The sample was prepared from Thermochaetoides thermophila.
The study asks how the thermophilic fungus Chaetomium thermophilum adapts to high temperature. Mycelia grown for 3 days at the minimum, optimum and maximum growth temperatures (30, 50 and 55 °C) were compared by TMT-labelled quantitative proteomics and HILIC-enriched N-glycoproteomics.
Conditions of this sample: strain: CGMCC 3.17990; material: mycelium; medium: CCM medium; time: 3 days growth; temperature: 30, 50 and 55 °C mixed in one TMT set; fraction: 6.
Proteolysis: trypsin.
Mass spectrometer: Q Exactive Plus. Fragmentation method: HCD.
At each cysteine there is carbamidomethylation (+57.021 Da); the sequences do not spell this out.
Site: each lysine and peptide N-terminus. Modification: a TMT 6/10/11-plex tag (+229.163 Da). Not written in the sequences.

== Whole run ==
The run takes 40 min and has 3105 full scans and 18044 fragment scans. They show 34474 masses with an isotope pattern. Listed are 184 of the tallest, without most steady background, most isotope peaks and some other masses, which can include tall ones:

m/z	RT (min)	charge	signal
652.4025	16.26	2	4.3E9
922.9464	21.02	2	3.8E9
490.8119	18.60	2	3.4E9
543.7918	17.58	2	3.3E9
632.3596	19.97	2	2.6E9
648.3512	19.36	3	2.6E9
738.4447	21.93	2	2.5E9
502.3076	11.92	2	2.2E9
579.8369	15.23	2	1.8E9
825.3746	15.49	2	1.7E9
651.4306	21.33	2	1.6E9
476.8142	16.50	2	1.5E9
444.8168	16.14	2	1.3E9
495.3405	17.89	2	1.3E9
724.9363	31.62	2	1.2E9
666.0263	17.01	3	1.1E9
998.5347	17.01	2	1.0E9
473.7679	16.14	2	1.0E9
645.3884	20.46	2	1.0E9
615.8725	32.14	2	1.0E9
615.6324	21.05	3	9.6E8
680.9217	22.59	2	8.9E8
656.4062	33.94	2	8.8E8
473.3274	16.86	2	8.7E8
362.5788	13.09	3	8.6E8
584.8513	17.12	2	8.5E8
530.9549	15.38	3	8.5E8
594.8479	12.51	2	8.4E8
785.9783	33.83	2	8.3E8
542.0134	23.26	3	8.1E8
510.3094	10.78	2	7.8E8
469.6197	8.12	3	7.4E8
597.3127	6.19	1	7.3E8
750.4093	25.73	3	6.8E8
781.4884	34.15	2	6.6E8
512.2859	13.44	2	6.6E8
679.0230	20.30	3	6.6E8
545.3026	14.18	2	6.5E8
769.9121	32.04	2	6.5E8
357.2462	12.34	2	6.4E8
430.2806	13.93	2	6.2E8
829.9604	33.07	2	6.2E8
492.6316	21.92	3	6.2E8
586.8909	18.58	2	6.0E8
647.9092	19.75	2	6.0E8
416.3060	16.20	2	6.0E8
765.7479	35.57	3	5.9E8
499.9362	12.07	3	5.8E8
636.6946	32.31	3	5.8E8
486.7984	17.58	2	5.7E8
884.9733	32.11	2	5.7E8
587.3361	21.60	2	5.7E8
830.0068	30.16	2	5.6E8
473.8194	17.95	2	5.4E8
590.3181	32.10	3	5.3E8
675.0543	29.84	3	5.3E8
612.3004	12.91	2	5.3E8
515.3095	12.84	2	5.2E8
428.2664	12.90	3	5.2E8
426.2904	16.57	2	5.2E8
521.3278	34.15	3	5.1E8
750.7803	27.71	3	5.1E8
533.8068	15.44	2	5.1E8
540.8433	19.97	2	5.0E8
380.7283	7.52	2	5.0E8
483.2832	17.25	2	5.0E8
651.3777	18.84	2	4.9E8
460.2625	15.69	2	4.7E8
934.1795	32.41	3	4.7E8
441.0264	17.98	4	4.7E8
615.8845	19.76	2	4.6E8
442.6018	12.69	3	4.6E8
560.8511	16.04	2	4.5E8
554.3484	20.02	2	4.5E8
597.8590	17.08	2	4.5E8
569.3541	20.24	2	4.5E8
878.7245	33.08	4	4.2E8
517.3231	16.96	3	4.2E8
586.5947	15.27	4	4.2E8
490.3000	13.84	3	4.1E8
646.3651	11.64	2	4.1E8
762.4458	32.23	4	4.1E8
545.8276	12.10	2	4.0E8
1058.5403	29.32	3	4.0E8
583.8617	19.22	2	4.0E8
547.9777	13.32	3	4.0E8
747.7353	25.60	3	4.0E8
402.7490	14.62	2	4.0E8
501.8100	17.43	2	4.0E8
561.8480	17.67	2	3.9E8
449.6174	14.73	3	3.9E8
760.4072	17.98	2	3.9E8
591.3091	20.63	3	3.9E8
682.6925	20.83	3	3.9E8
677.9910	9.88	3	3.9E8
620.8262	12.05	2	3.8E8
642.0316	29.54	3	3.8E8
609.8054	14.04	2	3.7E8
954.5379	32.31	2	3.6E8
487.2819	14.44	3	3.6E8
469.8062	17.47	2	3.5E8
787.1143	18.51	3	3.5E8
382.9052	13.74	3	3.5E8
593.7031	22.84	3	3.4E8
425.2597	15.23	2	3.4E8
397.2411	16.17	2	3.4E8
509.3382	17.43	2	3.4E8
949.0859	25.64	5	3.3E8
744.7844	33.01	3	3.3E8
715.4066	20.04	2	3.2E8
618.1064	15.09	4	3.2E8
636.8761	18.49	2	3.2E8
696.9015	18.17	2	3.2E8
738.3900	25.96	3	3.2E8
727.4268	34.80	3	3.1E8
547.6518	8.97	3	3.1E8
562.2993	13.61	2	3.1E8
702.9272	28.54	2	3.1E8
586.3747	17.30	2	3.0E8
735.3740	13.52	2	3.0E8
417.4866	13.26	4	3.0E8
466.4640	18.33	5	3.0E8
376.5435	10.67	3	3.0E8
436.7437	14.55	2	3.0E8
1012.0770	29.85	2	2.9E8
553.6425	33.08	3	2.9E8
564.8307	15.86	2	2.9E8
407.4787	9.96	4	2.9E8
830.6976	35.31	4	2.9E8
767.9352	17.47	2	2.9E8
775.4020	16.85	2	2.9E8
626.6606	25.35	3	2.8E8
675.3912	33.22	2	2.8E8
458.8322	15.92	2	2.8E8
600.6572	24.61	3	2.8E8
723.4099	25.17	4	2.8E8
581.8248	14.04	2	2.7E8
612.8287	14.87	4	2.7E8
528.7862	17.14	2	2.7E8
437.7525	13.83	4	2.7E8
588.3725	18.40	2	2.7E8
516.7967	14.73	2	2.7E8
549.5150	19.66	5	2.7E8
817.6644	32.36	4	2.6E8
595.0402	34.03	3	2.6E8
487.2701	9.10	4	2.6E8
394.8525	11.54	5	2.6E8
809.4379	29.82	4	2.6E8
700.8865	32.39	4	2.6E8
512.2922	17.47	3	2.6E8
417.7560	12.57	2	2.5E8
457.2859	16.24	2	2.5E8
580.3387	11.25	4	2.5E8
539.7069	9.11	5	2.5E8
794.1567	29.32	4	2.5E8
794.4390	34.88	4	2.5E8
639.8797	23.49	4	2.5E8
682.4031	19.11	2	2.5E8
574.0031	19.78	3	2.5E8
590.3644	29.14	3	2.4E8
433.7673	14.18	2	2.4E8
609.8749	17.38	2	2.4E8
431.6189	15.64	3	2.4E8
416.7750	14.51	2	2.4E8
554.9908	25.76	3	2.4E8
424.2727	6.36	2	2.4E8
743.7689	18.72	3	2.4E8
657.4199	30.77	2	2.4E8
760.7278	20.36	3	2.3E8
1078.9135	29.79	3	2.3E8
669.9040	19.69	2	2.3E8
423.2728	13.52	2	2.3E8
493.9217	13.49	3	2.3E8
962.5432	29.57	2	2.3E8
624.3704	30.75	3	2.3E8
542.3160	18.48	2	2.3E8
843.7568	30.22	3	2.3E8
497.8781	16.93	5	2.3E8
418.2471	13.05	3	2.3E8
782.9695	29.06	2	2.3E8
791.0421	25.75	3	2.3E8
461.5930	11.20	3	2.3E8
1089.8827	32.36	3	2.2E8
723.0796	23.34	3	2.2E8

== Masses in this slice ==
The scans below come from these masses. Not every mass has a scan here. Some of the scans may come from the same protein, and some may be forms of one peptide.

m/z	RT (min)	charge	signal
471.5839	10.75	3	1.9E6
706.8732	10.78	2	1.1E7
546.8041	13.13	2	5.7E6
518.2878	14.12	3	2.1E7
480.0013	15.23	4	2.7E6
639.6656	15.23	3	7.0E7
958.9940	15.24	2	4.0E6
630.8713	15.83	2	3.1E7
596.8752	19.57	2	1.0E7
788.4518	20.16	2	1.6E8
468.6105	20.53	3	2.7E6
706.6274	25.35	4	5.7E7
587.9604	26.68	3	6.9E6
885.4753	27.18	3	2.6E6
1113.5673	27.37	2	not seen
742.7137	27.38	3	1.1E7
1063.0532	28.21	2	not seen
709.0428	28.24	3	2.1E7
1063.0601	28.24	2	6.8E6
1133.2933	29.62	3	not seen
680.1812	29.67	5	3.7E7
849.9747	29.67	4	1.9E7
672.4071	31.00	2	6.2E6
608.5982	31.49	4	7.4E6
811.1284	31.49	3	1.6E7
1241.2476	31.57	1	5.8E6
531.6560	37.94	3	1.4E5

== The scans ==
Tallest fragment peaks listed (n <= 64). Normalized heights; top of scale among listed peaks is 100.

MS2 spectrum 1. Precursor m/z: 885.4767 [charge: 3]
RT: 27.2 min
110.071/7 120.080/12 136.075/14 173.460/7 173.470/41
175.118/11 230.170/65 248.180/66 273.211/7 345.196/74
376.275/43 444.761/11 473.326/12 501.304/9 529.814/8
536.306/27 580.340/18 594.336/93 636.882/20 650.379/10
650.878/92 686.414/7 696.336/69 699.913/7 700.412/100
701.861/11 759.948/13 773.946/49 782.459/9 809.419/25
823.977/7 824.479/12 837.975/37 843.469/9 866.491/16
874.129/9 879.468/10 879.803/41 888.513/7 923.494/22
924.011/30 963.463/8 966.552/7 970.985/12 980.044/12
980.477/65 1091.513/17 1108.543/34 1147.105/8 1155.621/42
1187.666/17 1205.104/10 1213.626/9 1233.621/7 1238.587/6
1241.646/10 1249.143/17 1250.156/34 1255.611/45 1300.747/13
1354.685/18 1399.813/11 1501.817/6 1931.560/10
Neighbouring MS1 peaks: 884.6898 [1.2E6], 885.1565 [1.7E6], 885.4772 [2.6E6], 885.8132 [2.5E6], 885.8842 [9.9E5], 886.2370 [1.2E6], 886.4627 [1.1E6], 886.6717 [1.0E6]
Suggested sequence: N[Deamidated]GKEIGEIVFQGNICCK
Confidence: confident
Fragment annotation: 700.412 [b9^2], 594.336 [b7^2], 650.878 [b8^2], 345.196 [b1], 696.336 [y3], 230.170 [tag ion], 980.477 [y6], 773.946 [b10^2], 1255.611 [y8], 376.275 [y1], 1155.621 [y16^2], 879.803 [precursor-NH3^3], 837.975 [b11^2], 1108.543 [y7], 536.306 [y2], 809.419 [y4], 1354.685 [y9], 1187.666 [b7], 1091.513 [y7-NH3], 866.491 [b12^2], 1300.747 [b8], 120.080 [imm F], 980.044 [b14^2], 1399.813 [b9], 444.761 [b4^2], 879.468 [precursor-H2O^3], 501.304 [b5^2], 963.463 [y6-NH3], 529.814 [b6^2], 1147.105 [y16-NH3^2], 888.513 [b4], 1238.587 [y8-NH3]

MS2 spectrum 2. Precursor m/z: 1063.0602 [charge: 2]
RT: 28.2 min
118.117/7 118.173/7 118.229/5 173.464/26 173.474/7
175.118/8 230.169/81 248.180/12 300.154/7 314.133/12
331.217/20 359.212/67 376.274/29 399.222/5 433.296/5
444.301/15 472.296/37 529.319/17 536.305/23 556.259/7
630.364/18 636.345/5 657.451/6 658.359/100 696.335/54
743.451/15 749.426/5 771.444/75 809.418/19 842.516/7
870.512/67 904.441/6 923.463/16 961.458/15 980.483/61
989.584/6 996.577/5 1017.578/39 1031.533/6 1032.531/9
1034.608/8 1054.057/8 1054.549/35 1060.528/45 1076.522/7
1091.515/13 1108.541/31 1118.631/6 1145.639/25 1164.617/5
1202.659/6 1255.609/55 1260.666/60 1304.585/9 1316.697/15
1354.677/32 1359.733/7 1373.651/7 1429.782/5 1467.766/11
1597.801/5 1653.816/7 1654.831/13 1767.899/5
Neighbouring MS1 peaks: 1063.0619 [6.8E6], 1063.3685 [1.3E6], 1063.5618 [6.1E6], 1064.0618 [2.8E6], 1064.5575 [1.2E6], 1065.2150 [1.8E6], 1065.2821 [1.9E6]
Relative to scan 1, the neutral mass is about 529.30 Da lighter. Shared peaks include that scan's y1, y2, y3, y4, y6, y7, y8 and y9. Moved by the same mass: that scan's b4 to 359.212 (b1 here), b7 to 658.359 (b4 here), b8 to 771.444 (b5 here), b9 to 870.512 (b6 here).
Suggested sequence: EIGEIVFQGNICCK
Confidence: confident
Fragment annotation: 658.359 [b4], 230.169 [tag ion], 771.444 [b5], 870.512 [b6], 359.212 [b1], 980.483 [y6], 1255.609 [y8], 696.335 [y3], 1017.578 [b7], 472.296 [b2], 1054.549 [precursor-NH3^2], 1354.677 [y9], 1108.541 [y7], 376.274 [y1], 1145.639 [b8], 536.305 [y2], 331.217 [a1], 809.418 [y4], 630.364 [a4], 529.319 [b3], 923.463 [y5], 743.451 [a5], 444.301 [a2], 1316.697 [b10], 1654.831 [y12 M+1], 1091.515 [y7-NH3], 1467.766 [y10], 1054.057 [precursor-H2O^2], 842.516 [a6], 300.154 [internal IGE], 1653.816 [y12], 1202.659 [b9], 989.584 [a7], 1429.782 [b11], 399.222 [internal GEIV]

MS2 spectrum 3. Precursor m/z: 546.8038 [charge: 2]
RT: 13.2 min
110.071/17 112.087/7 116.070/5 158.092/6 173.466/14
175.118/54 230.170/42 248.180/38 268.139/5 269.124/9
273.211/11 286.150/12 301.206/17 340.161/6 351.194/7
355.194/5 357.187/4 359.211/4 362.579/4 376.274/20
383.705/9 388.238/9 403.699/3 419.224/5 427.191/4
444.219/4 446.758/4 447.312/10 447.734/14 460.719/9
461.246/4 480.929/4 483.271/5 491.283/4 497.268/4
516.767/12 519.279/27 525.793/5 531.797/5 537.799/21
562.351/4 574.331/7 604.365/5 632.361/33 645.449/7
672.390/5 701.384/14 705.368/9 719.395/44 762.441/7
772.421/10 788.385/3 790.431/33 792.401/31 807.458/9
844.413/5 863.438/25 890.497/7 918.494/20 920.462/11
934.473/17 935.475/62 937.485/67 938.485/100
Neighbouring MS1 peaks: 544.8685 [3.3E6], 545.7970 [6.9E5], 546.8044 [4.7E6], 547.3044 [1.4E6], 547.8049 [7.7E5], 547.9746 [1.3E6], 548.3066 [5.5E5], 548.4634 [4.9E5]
Suggested sequence: ASMLSAQR
Confidence: confident
Fragment annotation: 175.118 [y1], 719.395 [b5], 230.170 [tag ion], 790.431 [b6], 632.361 [b4], 792.401 [y7], 519.279 [b3], 537.799 [precursor-H2O^2], 918.494 [b7], 301.206 [b1], 701.384 [b5-H2O], 286.150 [y2-NH3], 273.211 [a1], 772.421 [b6-H2O], 388.238 [b2], 705.368 [y6], 574.331 [y5], 762.441 [a6], 112.087 [imm R-NH3], 890.497 [a7], 158.092 [y1-NH3], 604.365 [a4], 461.246 [y4], 357.187 [y3-NH3], 491.283 [a3], 444.219 [y4-NH3]

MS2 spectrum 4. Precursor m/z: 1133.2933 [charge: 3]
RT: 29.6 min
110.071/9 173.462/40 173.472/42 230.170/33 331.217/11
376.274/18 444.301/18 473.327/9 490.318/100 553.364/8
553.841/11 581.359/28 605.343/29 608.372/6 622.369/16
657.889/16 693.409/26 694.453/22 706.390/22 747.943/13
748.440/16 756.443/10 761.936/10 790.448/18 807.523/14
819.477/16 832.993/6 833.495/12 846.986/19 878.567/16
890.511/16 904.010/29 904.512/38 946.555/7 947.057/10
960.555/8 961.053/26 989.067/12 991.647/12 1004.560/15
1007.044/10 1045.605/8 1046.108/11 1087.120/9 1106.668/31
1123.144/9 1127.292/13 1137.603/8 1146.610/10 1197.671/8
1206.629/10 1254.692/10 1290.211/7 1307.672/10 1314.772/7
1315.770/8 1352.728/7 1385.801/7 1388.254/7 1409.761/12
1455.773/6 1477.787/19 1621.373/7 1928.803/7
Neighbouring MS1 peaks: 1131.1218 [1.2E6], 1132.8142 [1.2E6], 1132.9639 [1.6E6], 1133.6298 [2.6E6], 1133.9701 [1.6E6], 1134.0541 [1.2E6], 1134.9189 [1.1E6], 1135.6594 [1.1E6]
Suggested sequence: TIHILAIDHAAHGLNIGLTAMNALTN[Deamidated]NK at M+1
Confidence: probable
Fragment annotation: 490.318 [y2], 904.512 [b15^2 M+1], 230.170 [tag ion], 1106.668 [b8], 605.343 [y3], 904.010 [b15^2], 581.359 [b3], 961.053 [b16^2 M+1], 693.409 [b11^2], 706.390 [y4], 846.986 [b14^2], 1477.787 [y12], 444.301 [b2], 376.274 [y1], 790.448 [b13^2], 657.889 [b10^2], 878.567 [b6], 622.369 [b9^2], 890.511 [y6], 819.477 [y5], 1004.560 [y7], 807.523 [b5], 1127.292 [precursor-NH3^3], 991.647 [b7], 989.067 [b17^2], 331.217 [b1], 553.841 [b8^2], 1046.108 [b18^2 M+1], 761.936 [b12^2], 1307.672 [y10], 1206.629 [y9], 110.071 [imm H], 1087.120 [b19-H2O^2], 1123.144 [b20-NH3^2], 1137.603 [y20-NH3^2], 960.555 [b16^2], 1315.770 [b10 M+1], 553.364 [a3], 1045.605 [b18^2], 1388.254 [b25-NH3^2], 1314.772 [b10], 1385.801 [b11]

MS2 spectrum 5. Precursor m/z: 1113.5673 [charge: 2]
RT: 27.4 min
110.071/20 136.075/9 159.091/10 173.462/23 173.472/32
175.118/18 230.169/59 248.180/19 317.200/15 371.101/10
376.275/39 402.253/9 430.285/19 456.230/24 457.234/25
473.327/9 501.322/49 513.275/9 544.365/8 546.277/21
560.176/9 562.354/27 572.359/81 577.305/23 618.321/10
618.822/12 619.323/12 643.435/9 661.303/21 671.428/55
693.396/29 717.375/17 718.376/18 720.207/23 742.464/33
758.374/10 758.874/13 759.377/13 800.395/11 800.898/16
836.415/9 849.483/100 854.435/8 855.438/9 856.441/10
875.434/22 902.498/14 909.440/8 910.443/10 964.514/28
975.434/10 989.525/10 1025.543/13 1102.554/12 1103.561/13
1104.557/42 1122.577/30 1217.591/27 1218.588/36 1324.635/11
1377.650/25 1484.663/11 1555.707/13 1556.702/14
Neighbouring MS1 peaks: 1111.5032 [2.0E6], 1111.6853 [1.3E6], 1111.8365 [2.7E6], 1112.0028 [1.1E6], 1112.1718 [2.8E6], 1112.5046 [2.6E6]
Suggested sequence: SLAAVACSDGTN[Deamidated]GVMWK
Confidence: confident
Fragment annotation: 849.483 [y5], 572.359 [b4], 230.169 [tag ion], 671.428 [b5], 501.322 [b3], 1104.557 [b9], 376.275 [y1], 742.464 [b6], 1122.577 [y8], 693.396 [y3], 964.514 [y6], 562.354 [y2], 1377.650 [b12], 430.285 [b2], 317.200 [b1], 902.498 [b7], 1556.702 [y12 M+1], 1555.707 [y12], 1324.635 [y10], 1484.663 [y11], 159.091 [imm W], 989.525 [b8], 643.435 [a5], 473.327 [a3], 544.365 [a4]

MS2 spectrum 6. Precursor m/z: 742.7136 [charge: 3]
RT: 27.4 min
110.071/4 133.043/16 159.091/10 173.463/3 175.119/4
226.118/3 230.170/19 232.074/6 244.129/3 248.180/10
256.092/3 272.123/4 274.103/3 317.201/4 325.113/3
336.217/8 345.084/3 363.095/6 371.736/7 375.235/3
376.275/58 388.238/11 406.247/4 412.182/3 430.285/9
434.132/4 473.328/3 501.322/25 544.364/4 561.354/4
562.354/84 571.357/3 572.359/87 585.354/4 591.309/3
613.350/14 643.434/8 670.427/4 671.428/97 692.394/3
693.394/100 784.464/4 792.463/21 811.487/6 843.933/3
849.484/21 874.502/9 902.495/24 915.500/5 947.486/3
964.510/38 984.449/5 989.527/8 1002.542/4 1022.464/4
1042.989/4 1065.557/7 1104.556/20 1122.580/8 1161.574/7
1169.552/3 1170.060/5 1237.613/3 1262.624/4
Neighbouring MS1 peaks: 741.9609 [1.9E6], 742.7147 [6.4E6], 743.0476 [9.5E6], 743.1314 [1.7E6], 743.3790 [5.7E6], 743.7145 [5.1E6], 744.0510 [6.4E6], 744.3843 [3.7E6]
Same neutral mass as scan 5, in a different charge state and at about the same time. Recurring here: scan 5's b8, b9, y1, y2, y3, y5, y6 and y8.
Suggested sequence: SLAAVACSDGTN[Deamidated]GVMWK
Confidence: confident
Fragment annotation: 693.394 [y3], 671.428 [b5], 572.359 [b4], 562.354 [y2], 376.275 [y1], 964.510 [y6], 501.322 [b3], 902.495 [b7], 792.463 [y4], 849.484 [y5], 1104.556 [b9], 230.170 [tag ion], 133.043 [imm C(cam)], 159.091 [imm W], 874.502 [a7], 430.285 [b2], 643.434 [a5], 1122.580 [y8], 989.527 [b8], 1161.574 [b10], 1065.557 [y7], 363.095 [internal CSD], 232.074 [internal AC], 272.123 [internal N[Deamidated]GV], 544.364 [a4], 1262.624 [b11], 434.132 [internal ACSD], 317.201 [b1], 256.092 [internal DGT-H2O], 473.328 [a3], 947.486 [y6-NH3], 274.103 [internal DGT], 1237.613 [y9], 345.084 [internal CSD-H2O]

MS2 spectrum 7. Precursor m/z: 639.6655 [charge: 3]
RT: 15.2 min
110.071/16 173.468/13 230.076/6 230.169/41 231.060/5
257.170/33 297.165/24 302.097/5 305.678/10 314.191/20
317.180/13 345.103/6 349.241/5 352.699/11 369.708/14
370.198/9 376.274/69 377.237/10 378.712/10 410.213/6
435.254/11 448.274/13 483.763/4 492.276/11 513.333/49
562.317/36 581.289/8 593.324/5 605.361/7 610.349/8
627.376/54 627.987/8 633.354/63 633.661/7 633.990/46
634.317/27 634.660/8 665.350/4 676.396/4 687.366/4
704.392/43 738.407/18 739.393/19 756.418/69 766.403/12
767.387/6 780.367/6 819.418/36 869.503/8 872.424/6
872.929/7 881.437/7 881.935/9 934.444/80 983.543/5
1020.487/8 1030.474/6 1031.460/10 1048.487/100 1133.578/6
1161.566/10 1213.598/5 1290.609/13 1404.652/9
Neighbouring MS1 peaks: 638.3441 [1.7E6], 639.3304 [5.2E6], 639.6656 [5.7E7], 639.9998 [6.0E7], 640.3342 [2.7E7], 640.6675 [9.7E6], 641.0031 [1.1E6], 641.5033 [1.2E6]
Suggested sequence: FANAADDNIENHK
Confidence: confident
Fragment annotation: 1048.487 [b8], 934.444 [b7], 756.418 [y4], 376.274 [y1], 633.354 [b4], 627.376 [y3], 513.333 [y2], 633.990 [precursor-NH3^3], 704.392 [b5], 230.169 [tag ion], 819.418 [b6], 562.317 [b3], 257.170 [y2^2], 314.191 [y3^2], 739.393 [y4-NH3], 738.407 [y4-H2O], 110.071 [imm H], 369.708 [y4-H2O^2], 448.274 [b2], 1290.609 [b10], 492.276 [y6^2], 435.254 [y5^2], 377.237 [b1], 305.678 [y3-NH3^2], 1161.566 [b9], 378.712 [y4^2], 1031.460 [b8-NH3], 1404.652 [b11], 370.198 [y4-NH3^2], 1020.487 [a8], 610.349 [y3-NH3], 869.503 [y5], 605.361 [a4], 633.661 [precursor-H2O^3], 345.103 [internal DDN], 230.076 [internal DN], 1030.474 [b8-H2O], 1133.578 [a9], 349.241 [a1], 302.097 [internal ADD], 983.543 [y6], 1213.598 [y8], 231.060 [internal DD], 483.763 [y6-NH3^2], 687.366 [b5-NH3], 676.396 [a5]

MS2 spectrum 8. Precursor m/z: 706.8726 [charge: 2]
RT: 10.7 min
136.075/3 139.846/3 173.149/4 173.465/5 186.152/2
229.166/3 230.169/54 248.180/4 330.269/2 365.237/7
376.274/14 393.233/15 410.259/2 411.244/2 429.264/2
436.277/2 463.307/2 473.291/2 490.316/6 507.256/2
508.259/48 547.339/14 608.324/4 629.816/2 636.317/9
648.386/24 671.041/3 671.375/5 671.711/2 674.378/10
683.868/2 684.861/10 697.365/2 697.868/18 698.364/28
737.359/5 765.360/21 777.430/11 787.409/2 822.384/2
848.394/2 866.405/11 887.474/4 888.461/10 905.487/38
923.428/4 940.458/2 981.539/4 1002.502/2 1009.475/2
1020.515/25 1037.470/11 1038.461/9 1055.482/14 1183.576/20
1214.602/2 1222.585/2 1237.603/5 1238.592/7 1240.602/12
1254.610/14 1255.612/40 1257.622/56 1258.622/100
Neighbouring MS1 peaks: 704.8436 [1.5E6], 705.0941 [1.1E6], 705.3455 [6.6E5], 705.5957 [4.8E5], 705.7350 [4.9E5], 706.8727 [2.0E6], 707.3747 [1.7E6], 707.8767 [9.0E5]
Suggested sequence: YDQETGNK
Confidence: confident
Fragment annotation: 230.169 [tag ion], 508.259 [b2], 905.487 [y6], 698.364 [precursor-NH3^2], 1020.515 [y7], 648.386 [y4], 765.360 [b4], 697.868 [precursor-H2O^2], 393.233 [b1], 376.274 [y1], 547.339 [y3], 777.430 [y5], 866.405 [b5], 1037.470 [b7], 888.461 [y6-NH3], 636.317 [b3], 365.237 [a1], 490.316 [y2], 737.359 [a4], 923.428 [b6], 887.474 [y6-H2O], 608.324 [a3], 136.075 [imm Y], 473.291 [y2-NH3], 1009.475 [a7], 1002.502 [y7-H2O], 848.394 [b5-H2O]

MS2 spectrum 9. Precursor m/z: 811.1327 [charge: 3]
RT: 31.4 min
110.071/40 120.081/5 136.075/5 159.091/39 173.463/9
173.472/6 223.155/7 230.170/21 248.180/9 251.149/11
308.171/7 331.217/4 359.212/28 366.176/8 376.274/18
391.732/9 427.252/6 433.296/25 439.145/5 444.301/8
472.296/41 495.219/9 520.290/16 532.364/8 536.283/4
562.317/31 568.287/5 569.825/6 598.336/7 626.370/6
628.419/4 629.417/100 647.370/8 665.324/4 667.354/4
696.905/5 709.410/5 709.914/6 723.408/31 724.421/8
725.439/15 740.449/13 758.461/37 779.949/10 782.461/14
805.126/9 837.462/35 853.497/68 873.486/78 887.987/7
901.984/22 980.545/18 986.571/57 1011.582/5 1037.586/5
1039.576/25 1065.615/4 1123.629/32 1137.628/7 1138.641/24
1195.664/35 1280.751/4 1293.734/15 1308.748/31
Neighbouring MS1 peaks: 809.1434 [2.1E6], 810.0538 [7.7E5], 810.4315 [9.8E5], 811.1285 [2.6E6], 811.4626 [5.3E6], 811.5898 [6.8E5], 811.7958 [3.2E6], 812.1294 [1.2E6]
Suggested sequence: EIPGVGAWVGIHLDEPVGK
Confidence: probable
Fragment annotation: 629.417 [y4], 873.486 [y6], 853.497 [b7], 986.571 [y7], 472.296 [b2], 110.071 [imm H], 159.091 [imm W], 758.461 [y5], 1195.664 [b10], 837.462 [b14^2], 1123.629 [y8], 562.317 [y8^2], 723.408 [b12^2], 1308.748 [b11], 359.212 [b1], 1039.576 [b8], 433.296 [y2], 1138.641 [b9], 901.984 [b15^2], 230.170 [tag ion], 376.274 [y1], 980.545 [y17^2], 1293.734 [y10], 725.439 [b5], 782.461 [b6], 740.449 [y5-H2O], 251.149 [internal IH], 779.949 [b13^2], 495.219 [internal HLDE], 805.126 [precursor-H2O^3], 444.301 [a2], 647.370 [y10^2], 366.176 [internal HLD], 532.364 [y3], 223.155 [internal IH-CO], 308.171 [internal GIH], 626.370 [b4], 1011.582 [a8], 696.905 [y11^2], 568.287 [internal PGVGAW], 1280.751 [a11], 331.217 [a1]

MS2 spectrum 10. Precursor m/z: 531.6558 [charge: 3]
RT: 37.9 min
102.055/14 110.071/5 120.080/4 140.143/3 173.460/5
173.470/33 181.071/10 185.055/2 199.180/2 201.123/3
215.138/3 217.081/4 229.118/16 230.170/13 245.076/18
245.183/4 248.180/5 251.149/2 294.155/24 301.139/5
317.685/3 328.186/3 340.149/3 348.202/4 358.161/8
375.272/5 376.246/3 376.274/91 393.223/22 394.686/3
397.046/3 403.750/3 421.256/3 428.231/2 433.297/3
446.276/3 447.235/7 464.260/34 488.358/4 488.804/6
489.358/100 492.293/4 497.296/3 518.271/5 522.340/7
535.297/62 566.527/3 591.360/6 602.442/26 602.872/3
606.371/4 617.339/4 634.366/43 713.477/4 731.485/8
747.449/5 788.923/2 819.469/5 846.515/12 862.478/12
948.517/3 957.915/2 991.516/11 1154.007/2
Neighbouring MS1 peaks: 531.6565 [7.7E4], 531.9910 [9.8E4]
Suggested sequence: KCDEIIK
Confidence: possible
Fragment annotation: 489.358 [y2], 376.274 [y1], 602.442 [y3], 102.055 [imm E], 230.170 [tag ion], 862.478 [b3], 846.515 [y5], 991.516 [b4], 731.485 [y4], 358.161 [internal DEI], 747.449 [b2], 713.477 [y4-H2O], 245.183 [y2^2], 340.149 [internal DEI-H2O]

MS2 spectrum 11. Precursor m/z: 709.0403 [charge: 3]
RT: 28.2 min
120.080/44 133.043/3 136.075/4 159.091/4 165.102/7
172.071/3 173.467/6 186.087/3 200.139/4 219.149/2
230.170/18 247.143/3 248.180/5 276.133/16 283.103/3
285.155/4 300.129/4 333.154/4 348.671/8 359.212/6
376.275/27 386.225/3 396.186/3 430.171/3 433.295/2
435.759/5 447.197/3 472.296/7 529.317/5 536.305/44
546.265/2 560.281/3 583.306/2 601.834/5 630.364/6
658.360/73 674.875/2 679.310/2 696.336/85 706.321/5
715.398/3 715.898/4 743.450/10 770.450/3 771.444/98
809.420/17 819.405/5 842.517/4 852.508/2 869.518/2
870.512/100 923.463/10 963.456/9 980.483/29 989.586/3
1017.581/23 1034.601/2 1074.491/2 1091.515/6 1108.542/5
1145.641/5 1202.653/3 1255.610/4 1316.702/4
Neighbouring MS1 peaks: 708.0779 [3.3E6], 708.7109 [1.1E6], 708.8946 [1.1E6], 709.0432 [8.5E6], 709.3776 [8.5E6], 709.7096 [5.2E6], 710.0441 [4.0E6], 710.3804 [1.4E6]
Same neutral mass as scan 2, in a different charge state and at about the same time. The peaks in common include that scan's y1, y2, y3, y4, y5, y6, y7 and y8.
Suggested sequence: EIGEIVFQGNICCK
Confidence: confident
Fragment annotation: 870.512 [b6], 771.444 [b5], 696.336 [y3], 658.360 [b4], 536.305 [y2], 120.080 [imm F], 980.483 [y6], 376.275 [y1], 1017.581 [b7], 230.170 [tag ion], 809.420 [y4], 276.133 [internal FQ], 743.450 [a5], 923.463 [y5], 963.456 [y6-NH3], 348.671 [y3^2], 472.296 [b2], 1091.515 [y7-NH3], 359.212 [b1], 630.364 [a4], 1108.542 [y7], 1145.641 [b8], 529.317 [b3], 1316.702 [b10], 333.154 [internal FQG], 842.517 [a6], 1255.610 [y8], 285.155 [internal GNI], 300.129 [internal QGN], 989.586 [a7], 172.071 [internal GN], 447.197 [internal FQGN], 133.043 [imm C(cam)], 186.087 [internal QG], 1202.653 [b9], 247.143 [internal VF], 219.149 [internal VF-CO], 679.310 [y3-NH3], 546.265 [y7-NH3^2], 852.508 [b6-H2O]

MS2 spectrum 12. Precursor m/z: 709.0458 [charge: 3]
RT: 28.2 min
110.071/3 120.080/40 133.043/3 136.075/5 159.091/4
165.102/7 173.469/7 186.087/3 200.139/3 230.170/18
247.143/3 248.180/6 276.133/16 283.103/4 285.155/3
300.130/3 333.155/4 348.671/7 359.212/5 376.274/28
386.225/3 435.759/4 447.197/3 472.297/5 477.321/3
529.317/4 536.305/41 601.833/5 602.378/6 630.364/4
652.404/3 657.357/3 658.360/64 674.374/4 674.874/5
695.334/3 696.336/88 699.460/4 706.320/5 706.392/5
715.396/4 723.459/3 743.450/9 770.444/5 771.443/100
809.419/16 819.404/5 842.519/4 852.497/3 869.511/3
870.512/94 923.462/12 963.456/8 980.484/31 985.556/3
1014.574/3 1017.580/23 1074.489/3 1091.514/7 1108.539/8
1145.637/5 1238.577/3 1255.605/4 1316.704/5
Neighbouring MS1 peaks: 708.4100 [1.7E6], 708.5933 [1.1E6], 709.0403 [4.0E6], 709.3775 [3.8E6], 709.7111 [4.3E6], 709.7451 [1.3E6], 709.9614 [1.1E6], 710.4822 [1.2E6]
Same neutral mass as scan 2, at another charge and at about the same time. Shared peaks include scan 2's y1, y2, y3, y4, y5, y6, y7 and y8.
Suggested sequence: EIGEIVFQGNICCK
Confidence: confident
Fragment annotation: 771.443 [b5], 870.512 [b6], 696.336 [y3], 658.360 [b4], 536.305 [y2], 120.080 [imm F], 980.484 [y6], 376.274 [y1], 1017.580 [b7], 230.170 [tag ion], 809.419 [y4], 276.133 [internal FQ], 923.462 [y5], 743.450 [a5], 963.456 [y6-NH3], 1108.539 [y7], 348.671 [y3^2], 1091.514 [y7-NH3], 359.212 [b1], 1145.637 [b8], 472.297 [b2], 1316.704 [b10], 842.519 [a6], 333.155 [internal FQG], 630.364 [a4], 1255.605 [y8], 529.317 [b3], 300.130 [internal QGN], 447.197 [internal FQGN], 133.043 [imm C(cam)], 186.087 [internal QG], 852.497 [b6-H2O], 285.155 [internal GNI], 1238.577 [y8-NH3], 247.143 [internal VF]

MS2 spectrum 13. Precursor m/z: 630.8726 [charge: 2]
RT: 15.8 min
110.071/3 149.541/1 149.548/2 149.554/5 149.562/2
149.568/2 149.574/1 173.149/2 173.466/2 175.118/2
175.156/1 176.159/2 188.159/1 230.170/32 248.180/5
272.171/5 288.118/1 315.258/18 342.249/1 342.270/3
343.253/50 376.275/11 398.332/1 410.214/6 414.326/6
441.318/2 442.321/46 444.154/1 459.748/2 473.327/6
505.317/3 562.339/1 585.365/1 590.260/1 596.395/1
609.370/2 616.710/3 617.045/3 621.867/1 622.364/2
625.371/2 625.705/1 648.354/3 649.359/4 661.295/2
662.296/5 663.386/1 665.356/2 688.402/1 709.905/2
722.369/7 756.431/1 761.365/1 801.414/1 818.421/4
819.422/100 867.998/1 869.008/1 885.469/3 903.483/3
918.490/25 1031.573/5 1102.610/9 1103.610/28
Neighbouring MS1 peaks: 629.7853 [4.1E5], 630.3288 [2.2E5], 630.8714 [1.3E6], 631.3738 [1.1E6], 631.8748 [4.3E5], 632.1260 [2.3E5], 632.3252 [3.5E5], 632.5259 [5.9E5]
Suggested sequence: IVPGCEK
Confidence: confident
Fragment annotation: 819.422 [y5], 343.253 [b1], 442.321 [b2], 230.170 [tag ion], 918.490 [y6], 315.258 [a1], 376.275 [y1], 722.369 [y4], 414.326 [a2], 410.214 [y5^2], 505.317 [y2], 885.469 [b6], 459.748 [y6^2], 622.364 [precursor-NH3^2], 621.867 [precursor-H2O^2], 801.414 [y5-H2O], 596.395 [b4], 756.431 [b5], 444.154 [internal PGCE]

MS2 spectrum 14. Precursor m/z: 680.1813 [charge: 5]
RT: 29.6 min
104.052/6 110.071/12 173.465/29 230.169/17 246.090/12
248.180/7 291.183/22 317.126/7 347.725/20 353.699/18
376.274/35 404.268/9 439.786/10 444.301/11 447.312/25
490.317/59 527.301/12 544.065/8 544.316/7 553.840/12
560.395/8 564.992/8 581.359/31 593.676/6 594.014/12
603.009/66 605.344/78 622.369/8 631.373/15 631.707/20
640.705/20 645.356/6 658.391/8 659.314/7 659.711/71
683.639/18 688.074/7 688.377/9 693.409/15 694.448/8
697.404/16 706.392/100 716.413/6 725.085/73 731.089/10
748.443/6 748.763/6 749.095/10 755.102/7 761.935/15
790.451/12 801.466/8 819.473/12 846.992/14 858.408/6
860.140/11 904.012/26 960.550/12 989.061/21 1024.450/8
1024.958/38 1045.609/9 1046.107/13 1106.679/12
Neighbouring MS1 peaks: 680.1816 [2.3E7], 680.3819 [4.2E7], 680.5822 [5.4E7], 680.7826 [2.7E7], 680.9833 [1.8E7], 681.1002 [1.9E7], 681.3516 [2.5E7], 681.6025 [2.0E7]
Suggested sequence: TIHILAIDHAAHGLNIGLTAMNALTN[Deamidated]NK
Confidence: confident
Fragment annotation: 706.392 [y4], 605.344 [y3], 659.711 [b17^3], 603.009 [b15^3], 490.317 [y2], 376.274 [y1], 581.359 [b3], 904.012 [b15^2], 291.183 [b3^2], 989.061 [b17^2], 640.705 [b16^3], 347.725 [b4^2], 353.699 [y4^2], 230.169 [tag ion], 697.404 [b18^3], 761.935 [b12^2], 693.409 [b11^2], 846.992 [b14^2], 1046.107 [b18^2 M+1], 527.301 [b13^3], 1106.679 [b8], 819.473 [y5], 553.840 [b8^2], 110.071 [imm H], 246.090 [internal MN], 790.451 [b13^2], 960.550 [b16^2], 860.140 [b23^3], 444.301 [b2], 439.786 [b6^2], 731.089 [b19^3], 688.377 [y4-H2O], 1045.609 [b18^2], 404.268 [b5^2], 564.992 [b14^3], 801.466 [y5-H2O], 622.369 [b9^2], 694.448 [b4], 317.126 [internal AMN], 104.052 [imm M]

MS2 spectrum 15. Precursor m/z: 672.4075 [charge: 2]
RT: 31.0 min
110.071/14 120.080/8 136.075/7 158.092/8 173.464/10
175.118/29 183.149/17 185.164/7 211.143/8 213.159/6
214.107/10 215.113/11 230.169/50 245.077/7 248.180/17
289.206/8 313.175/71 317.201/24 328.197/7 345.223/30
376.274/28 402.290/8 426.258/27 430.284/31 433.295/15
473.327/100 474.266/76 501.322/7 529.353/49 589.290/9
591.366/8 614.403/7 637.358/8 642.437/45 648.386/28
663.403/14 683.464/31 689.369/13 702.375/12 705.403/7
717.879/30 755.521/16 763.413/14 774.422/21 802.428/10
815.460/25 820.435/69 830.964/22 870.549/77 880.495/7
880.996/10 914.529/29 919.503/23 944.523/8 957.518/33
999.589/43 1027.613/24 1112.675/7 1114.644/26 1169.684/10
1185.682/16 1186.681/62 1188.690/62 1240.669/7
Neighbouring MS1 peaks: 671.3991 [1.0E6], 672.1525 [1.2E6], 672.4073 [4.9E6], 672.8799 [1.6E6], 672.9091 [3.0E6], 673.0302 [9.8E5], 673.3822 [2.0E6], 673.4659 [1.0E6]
Suggested sequence: SLVILDELGR
Confidence: confident
Fragment annotation: 870.549 [b6], 474.266 [y4], 230.169 [tag ion], 529.353 [b3], 642.437 [b4], 999.589 [b7], 430.284 [b2], 345.223 [y3], 914.529 [y8], 175.118 [y1], 815.460 [y7], 317.201 [b1], 1027.613 [y9], 755.521 [b5], 663.403 [precursor-H2O^2], 702.375 [y6], 215.113 [y2-NH3], 1169.684 [b9], 589.290 [y5], 158.092 [y1-NH3], 402.290 [a2], 289.206 [a1], 328.197 [y3-NH3], 1112.675 [b8]
Probably co-isolated: VTALNNDPSVHGILVQLPLPK (4+), giving 376.274 [y1], 473.327 [y2], 501.322 [b3], 614.403 [b4], 683.464 [y4], 957.518 [b7], 1240.669 [b10]

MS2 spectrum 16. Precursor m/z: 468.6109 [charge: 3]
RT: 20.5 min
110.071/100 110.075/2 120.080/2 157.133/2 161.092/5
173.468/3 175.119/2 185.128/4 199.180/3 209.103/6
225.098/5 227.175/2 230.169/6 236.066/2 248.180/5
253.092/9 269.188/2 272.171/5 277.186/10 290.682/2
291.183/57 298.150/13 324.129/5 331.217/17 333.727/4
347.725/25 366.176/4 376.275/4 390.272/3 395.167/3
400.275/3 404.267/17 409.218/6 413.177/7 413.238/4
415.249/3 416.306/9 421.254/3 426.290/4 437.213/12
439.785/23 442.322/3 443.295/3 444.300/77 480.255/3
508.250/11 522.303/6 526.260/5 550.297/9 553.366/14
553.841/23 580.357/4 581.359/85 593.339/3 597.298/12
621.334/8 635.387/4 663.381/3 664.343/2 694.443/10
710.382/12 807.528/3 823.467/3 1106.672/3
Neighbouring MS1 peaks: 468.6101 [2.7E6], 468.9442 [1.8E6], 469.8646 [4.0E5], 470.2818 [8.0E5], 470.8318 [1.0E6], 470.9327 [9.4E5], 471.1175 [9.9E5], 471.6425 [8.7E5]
Against scan 14, this peptide measures about 1993.06 Da lighter. The peaks in common include that scan's b3, b3^2, b4, b4^2, b5^2, b6^2, b8 and b8^2.
Suggested sequence: TIHILAIDHAA
Confidence: confident
Fragment annotation: 110.071 [imm H], 581.359 [b3], 444.300 [b2], 291.183 [b3^2], 347.725 [b4^2], 553.841 [b8^2], 439.785 [b6^2], 404.267 [b5^2], 331.217 [b1], 553.366 [a3], 298.150 [y3], 710.382 [y7], 597.298 [y6], 437.213 [internal AIDH], 508.250 [y5-H2O], 694.443 [b4], 416.306 [a2], 253.092 [internal DH], 413.177 [y4], 209.103 [internal HA], 230.169 [tag ion], 526.260 [y5], 161.092 [y2], 324.129 [internal DHA], 225.098 [internal DH-CO], 366.176 [internal IDH], 185.128 [internal LA], 426.290 [b2-H2O], 413.238 [internal LAID], 823.467 [y8], 1106.672 [b8], 807.528 [b5], 199.180 [internal IL-CO], 395.167 [y4-H2O], 227.175 [internal IL], 157.133 [internal LA-CO]

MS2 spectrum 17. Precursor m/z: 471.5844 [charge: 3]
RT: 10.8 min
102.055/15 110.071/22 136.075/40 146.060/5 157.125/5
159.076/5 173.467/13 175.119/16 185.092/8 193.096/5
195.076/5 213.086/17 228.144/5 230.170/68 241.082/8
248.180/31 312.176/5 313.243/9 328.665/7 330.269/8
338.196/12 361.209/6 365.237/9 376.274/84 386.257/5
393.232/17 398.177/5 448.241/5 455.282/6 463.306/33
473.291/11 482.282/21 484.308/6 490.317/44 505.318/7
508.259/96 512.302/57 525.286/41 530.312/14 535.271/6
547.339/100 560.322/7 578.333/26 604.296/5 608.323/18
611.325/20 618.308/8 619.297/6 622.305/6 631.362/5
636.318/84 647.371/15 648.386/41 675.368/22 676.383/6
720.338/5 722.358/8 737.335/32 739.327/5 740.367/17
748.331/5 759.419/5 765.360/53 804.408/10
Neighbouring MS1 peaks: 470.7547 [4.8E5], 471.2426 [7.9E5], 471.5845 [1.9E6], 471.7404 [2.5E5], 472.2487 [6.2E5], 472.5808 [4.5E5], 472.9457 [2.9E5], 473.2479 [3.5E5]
The same neutral mass as scan 8, in a different charge state and at about the same time. The peaks in common include that scan's b1, b2, b3, b4, y1, y2, y3 and y4.
Suggested sequence: YDQETGNK
Confidence: confident
Fragment annotation: 547.339 [y3], 508.259 [b2], 376.274 [y1], 636.318 [b3], 230.170 [tag ion], 765.360 [b4], 490.317 [y2], 648.386 [y4], 136.075 [imm Y], 608.323 [a3], 393.232 [b1], 102.055 [imm E], 530.312 [y3-NH3], 473.291 [y2-NH3], 365.237 [a1], 618.308 [b3-H2O], 619.297 [b3-NH3], 748.331 [b4-NH3], 159.076 [internal TG], 631.362 [y4-NH3], 759.419 [y5-H2O]
Probably co-isolated: MSSSDPDSK (3+), giving 448.241 [b2], 463.306 [y2], 535.271 [b3], 578.333 [y3], 622.305 [b4], 737.335 [b5]

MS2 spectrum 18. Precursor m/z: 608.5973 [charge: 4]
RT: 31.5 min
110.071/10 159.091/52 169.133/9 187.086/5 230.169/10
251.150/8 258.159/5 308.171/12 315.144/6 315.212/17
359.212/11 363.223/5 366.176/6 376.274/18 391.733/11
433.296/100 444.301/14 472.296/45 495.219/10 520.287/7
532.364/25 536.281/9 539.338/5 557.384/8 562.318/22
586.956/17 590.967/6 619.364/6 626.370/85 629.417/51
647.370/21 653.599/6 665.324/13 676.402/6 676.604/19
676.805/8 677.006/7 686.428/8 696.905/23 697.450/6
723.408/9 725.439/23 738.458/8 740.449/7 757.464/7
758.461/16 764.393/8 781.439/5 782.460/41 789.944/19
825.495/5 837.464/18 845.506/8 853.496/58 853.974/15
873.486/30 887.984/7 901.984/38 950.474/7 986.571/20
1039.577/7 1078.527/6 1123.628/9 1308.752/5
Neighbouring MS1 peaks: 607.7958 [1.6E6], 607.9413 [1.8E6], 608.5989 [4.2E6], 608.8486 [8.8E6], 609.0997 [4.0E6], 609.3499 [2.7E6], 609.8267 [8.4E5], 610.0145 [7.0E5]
The same neutral mass as scan 9, in a different charge state and at about the same time. Recurring here: that scan's y4, y5, y6, y7, y8, y8^2, y10^2 and y11^2.
Suggested sequence: EIPGVGAWVGIHLDEPVGK
Confidence: confident
Fragment annotation: 433.296 [y2], 626.370 [b4], 853.496 [b7], 159.091 [imm W], 629.417 [y4], 472.296 [b2], 782.460 [b6], 901.984 [b15^2], 873.486 [y6], 532.364 [y3], 725.439 [b5], 696.905 [y11^2], 562.318 [y8^2], 647.370 [y10^2], 986.571 [y7], 789.944 [y12^2], 376.274 [y1], 837.464 [b14^2], 315.212 [y4^2], 758.461 [y5], 853.974 [y14^2], 444.301 [a2], 308.171 [internal GIH], 359.212 [b1], 110.071 [imm H], 230.169 [tag ion], 495.219 [internal HLDE], 1123.628 [y8], 723.408 [b12^2], 251.150 [internal IH], 740.449 [y5-H2O], 1039.577 [b8], 366.176 [internal HLD], 315.144 [internal GAW], 1308.752 [b11]

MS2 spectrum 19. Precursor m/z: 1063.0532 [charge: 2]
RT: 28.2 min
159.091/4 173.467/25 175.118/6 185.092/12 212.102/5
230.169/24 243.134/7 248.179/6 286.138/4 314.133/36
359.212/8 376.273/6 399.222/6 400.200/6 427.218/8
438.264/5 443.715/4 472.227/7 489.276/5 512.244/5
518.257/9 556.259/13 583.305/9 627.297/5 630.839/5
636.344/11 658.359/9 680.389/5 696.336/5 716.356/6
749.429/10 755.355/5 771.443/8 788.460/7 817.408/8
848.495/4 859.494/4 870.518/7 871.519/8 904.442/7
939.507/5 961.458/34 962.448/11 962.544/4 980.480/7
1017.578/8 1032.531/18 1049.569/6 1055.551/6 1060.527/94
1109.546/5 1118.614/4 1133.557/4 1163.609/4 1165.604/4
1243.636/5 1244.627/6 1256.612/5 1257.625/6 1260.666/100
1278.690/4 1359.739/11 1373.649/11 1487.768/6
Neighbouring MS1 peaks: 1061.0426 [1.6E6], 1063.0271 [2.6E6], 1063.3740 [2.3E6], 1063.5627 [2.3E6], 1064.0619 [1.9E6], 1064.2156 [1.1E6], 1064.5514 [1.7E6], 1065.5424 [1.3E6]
Same neutral mass as scan 11, in a different charge state and at about the same time. The peaks in common include scan 11's b1, b4, b5, b6, b7, y1, y3 and y6.
Suggested sequence: EIGEIVFQGNICCK
Confidence: probable
Fragment annotation: 230.169 [tag ion], 658.359 [b4], 359.212 [b1], 771.443 [b5], 871.519 [b6 M+1], 1017.578 [b7], 870.518 [b6], 980.480 [y6], 376.273 [y1], 696.336 [y3]

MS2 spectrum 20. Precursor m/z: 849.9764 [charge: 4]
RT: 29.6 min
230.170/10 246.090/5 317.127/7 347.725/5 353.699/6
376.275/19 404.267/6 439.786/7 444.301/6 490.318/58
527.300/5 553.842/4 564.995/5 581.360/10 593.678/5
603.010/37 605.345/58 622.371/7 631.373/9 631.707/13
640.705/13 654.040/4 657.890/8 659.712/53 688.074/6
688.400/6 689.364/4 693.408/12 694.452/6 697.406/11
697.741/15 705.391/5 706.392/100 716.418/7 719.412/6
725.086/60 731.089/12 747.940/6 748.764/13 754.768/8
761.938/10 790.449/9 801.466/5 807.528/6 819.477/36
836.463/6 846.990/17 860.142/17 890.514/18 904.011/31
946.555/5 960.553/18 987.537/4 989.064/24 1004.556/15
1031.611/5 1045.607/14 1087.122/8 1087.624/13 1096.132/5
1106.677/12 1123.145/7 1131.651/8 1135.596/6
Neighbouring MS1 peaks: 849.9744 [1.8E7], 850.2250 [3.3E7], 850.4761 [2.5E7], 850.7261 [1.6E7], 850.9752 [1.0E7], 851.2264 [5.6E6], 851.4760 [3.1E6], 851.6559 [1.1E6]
Same neutral mass as scan 14, in a different charge state and at about the same time. The peaks in common include scan 14's b19^3, b23^3, y1, y2, y3, y4, y4^2 and y5.
Suggested sequence: TIHILAIDHAAHGLNIGLTAMNALTN[Deamidated]NK
Confidence: probable
Fragment annotation: 706.392 [y4], 605.345 [y3], 490.318 [y2], 659.712 [b17^3], 603.010 [b15^3], 819.477 [y5], 904.011 [b15^2], 989.064 [b17^2], 376.275 [y1], 960.553 [b16^2], 890.514 [y6], 860.142 [b23^3], 846.990 [b14^2], 697.741 [b18^3 M+1], 1004.556 [y7], 1045.607 [b18^2], 640.705 [b16^3], 1087.624 [b19-NH3^2], 693.408 [b11^2], 731.089 [b19^3], 1106.677 [b8], 697.406 [b18^3], 581.360 [b3], 761.938 [b12^2], 230.170 [tag ion], 790.449 [b13^2], 1087.122 [b19-H2O^2], 754.768 [b20^3], 1131.651 [b20^2], 657.890 [b10^2], 439.786 [b6^2], 1123.145 [b20-NH3^2], 622.371 [b9^2], 317.127 [internal AMN], 1135.596 [y8], 353.699 [y4^2], 404.267 [b5^2], 444.301 [b2], 807.528 [b5], 836.463 [b22^3], 527.300 [b13^3], 347.725 [b4^2], 1096.132 [b19^2], 801.466 [y5-H2O], 564.995 [b14^3], 246.090 [internal MN], 553.842 [b8^2], 987.537 [y7-NH3], 689.364 [y4-NH3]

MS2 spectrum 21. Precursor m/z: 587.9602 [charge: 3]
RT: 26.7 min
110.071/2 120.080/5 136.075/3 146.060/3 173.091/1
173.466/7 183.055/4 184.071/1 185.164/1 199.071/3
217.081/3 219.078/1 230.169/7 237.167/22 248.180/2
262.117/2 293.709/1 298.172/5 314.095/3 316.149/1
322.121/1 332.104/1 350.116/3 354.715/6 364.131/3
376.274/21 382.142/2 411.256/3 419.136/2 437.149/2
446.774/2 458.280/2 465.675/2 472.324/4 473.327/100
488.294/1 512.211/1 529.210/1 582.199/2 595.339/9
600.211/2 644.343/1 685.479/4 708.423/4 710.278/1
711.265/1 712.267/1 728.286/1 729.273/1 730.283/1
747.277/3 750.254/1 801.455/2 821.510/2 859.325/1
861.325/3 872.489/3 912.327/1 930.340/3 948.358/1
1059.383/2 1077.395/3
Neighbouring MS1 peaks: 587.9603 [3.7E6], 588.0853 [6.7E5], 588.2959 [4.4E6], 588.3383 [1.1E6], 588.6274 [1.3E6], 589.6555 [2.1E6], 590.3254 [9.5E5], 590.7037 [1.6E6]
Suggested sequence: unknown

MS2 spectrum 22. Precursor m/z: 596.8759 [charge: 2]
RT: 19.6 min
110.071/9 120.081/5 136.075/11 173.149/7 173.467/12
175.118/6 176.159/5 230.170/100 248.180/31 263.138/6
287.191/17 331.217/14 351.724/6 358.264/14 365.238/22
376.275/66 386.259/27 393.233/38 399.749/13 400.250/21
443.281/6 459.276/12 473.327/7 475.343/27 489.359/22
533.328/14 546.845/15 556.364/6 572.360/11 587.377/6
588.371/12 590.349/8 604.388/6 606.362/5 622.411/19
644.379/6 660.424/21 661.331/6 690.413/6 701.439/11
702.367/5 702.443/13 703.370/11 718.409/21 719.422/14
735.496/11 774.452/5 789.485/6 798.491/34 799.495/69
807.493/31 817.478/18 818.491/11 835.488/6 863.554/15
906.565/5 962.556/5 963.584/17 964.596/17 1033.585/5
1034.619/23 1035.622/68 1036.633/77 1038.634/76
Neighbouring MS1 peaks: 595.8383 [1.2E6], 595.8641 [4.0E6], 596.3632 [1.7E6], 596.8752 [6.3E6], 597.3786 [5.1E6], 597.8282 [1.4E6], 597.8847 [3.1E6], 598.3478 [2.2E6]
Suggested sequence: GVFGQVK
Confidence: confident
Fragment annotation: 230.170 [tag ion], 376.275 [y1], 807.493 [y5], 475.343 [y2], 386.259 [b2], 718.409 [b5], 660.424 [y4], 817.478 [b6], 287.191 [b1], 533.328 [b3], 358.264 [a2], 590.349 [b4], 690.413 [a5], 789.485 [a6], 906.565 [y6], 120.081 [imm F]

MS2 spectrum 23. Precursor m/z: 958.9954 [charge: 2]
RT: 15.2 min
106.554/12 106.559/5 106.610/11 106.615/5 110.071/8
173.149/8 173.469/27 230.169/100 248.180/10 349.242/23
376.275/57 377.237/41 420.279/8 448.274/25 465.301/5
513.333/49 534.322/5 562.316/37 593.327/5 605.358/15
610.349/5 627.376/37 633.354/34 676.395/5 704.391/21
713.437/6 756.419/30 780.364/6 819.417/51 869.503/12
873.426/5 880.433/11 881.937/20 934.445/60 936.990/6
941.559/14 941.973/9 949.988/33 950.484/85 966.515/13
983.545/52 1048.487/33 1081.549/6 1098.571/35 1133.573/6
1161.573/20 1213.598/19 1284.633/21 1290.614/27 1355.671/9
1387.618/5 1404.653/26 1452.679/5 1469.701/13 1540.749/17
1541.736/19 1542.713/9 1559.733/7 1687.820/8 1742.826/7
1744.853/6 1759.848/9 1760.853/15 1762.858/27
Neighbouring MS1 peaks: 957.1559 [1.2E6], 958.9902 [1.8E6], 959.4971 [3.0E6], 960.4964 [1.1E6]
Same neutral mass as scan 7, at another charge and at about the same time. The peaks in common include scan 7's b11, y1, y2, y3, y4, y5, y6 and y8.
Suggested sequence: FANAADDNIENHK
Confidence: confident
Fragment annotation: 230.169 [tag ion], 950.484 [precursor-NH3^2], 934.445 [b7], 376.275 [y1], 983.545 [y6], 819.417 [b6], 513.333 [y2], 377.237 [b1], 627.376 [y3], 562.316 [b3], 1098.571 [y7], 633.354 [b4], 1048.487 [b8], 949.988 [precursor-H2O^2], 756.419 [y4], 1290.614 [b10], 1404.653 [b11], 448.274 [b2], 349.242 [a1], 704.391 [b5], 1284.633 [y9], 1161.573 [b9], 1213.598 [y8], 1540.749 [y12], 605.358 [a4], 1469.701 [y11], 966.515 [y6-NH3], 869.503 [y5], 1355.671 [y10], 110.071 [imm H], 420.279 [a2], 1081.549 [y7-NH3], 1133.573 [a9], 1452.679 [y11-NH3], 676.395 [a5], 610.349 [y3-NH3], 534.322 [a3], 1387.618 [b11-NH3]

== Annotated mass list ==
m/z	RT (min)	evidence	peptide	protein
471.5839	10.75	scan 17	YDQETGNK	Uncharacterized protein (G0SHK7)
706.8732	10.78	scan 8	YDQETGNK	Uncharacterized protein (G0SHK7)
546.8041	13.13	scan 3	ASMLSAQR	Sec39 domain-containing protein (G0SG47)
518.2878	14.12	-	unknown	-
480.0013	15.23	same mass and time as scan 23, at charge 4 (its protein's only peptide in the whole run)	FANAADDNIENHK	Secreted protein (G0SB73) (rests on one peptide)
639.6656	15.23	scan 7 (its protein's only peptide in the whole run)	FANAADDNIENHK	Secreted protein (G0SB73) (rests on one peptide)
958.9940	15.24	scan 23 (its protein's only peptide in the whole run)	FANAADDNIENHK	Secreted protein (G0SB73) (rests on one peptide)
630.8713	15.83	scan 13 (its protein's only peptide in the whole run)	IVPGCEK	Centromere-binding protein 1-like protein (G0S678) (rests on one peptide)
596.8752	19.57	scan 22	GVFGQVK	Sec39 domain-containing protein (G0SG47)
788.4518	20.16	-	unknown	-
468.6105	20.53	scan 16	TIHILAIDHAA	Uncharacterized protein (G0SH28)
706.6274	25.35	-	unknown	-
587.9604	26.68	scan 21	unknown	-
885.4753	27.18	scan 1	N[Deamidated]GKEIGEIVFQGNICCK	Uncharacterized protein (G0SHK7)
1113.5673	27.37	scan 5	SLAAVACSDGTN[Deamidated]GVMWK	Uncharacterized protein (G0SH28)
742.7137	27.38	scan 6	SLAAVACSDGTN[Deamidated]GVMWK	Uncharacterized protein (G0SH28)
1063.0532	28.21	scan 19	EIGEIVFQGNICCK	Uncharacterized protein (G0SHK7)
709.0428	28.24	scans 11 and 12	EIGEIVFQGNICCK	Uncharacterized protein (G0SHK7)
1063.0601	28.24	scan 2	EIGEIVFQGNICCK	Uncharacterized protein (G0SHK7)
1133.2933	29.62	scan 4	TIHILAIDHAAHGLNIGLTAMNALTN[Deamidated]NK at M+1	Uncharacterized protein (G0SH28)
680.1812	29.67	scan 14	TIHILAIDHAAHGLNIGLTAMNALTN[Deamidated]NK	Uncharacterized protein (G0SH28)
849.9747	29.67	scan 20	TIHILAIDHAAHGLNIGLTAMNALTN[Deamidated]NK	Uncharacterized protein (G0SH28)
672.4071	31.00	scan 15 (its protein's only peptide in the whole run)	SLVILDELGR	DNA mismatch repair protein (G0S2M0) (rests on one peptide)
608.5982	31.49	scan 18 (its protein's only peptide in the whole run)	EIPGVGAWVGIHLDEPVGK	CAP-Gly domain-containing protein (G0S014) (rests on one peptide)
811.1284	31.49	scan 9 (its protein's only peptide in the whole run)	EIPGVGAWVGIHLDEPVGK	CAP-Gly domain-containing protein (G0S014) (rests on one peptide)
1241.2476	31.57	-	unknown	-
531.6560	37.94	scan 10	KCDEIIK (uncertain)	Sec39 domain-containing protein (G0SG47), if the peptide is right

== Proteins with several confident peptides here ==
- Scans 1, 2, 8, 11, 12, 17 and 19: 3 peptides of Uncharacterized protein (CTHT_0070380, G0SHK7, Chaetomium thermophilum). These scans cover residues 185-192 and 413-429 of its 582 residues.
- Scans 3 and 22: 2 peptides of Sec39 domain-containing protein (CTHT_0065010, G0SG47, Chaetomium thermophilum). These scans cover residues 399-405 and 760-767 of its 872 residues. Scan 10 may belong here too.
- Scans 4, 5, 6, 14, 16 and 20: 3 peptides of Uncharacterized protein (CTHT_0068470, G0SH28, Chaetomium thermophilum). These scans cover residues 33-49 and 90-117 of its 138 residues.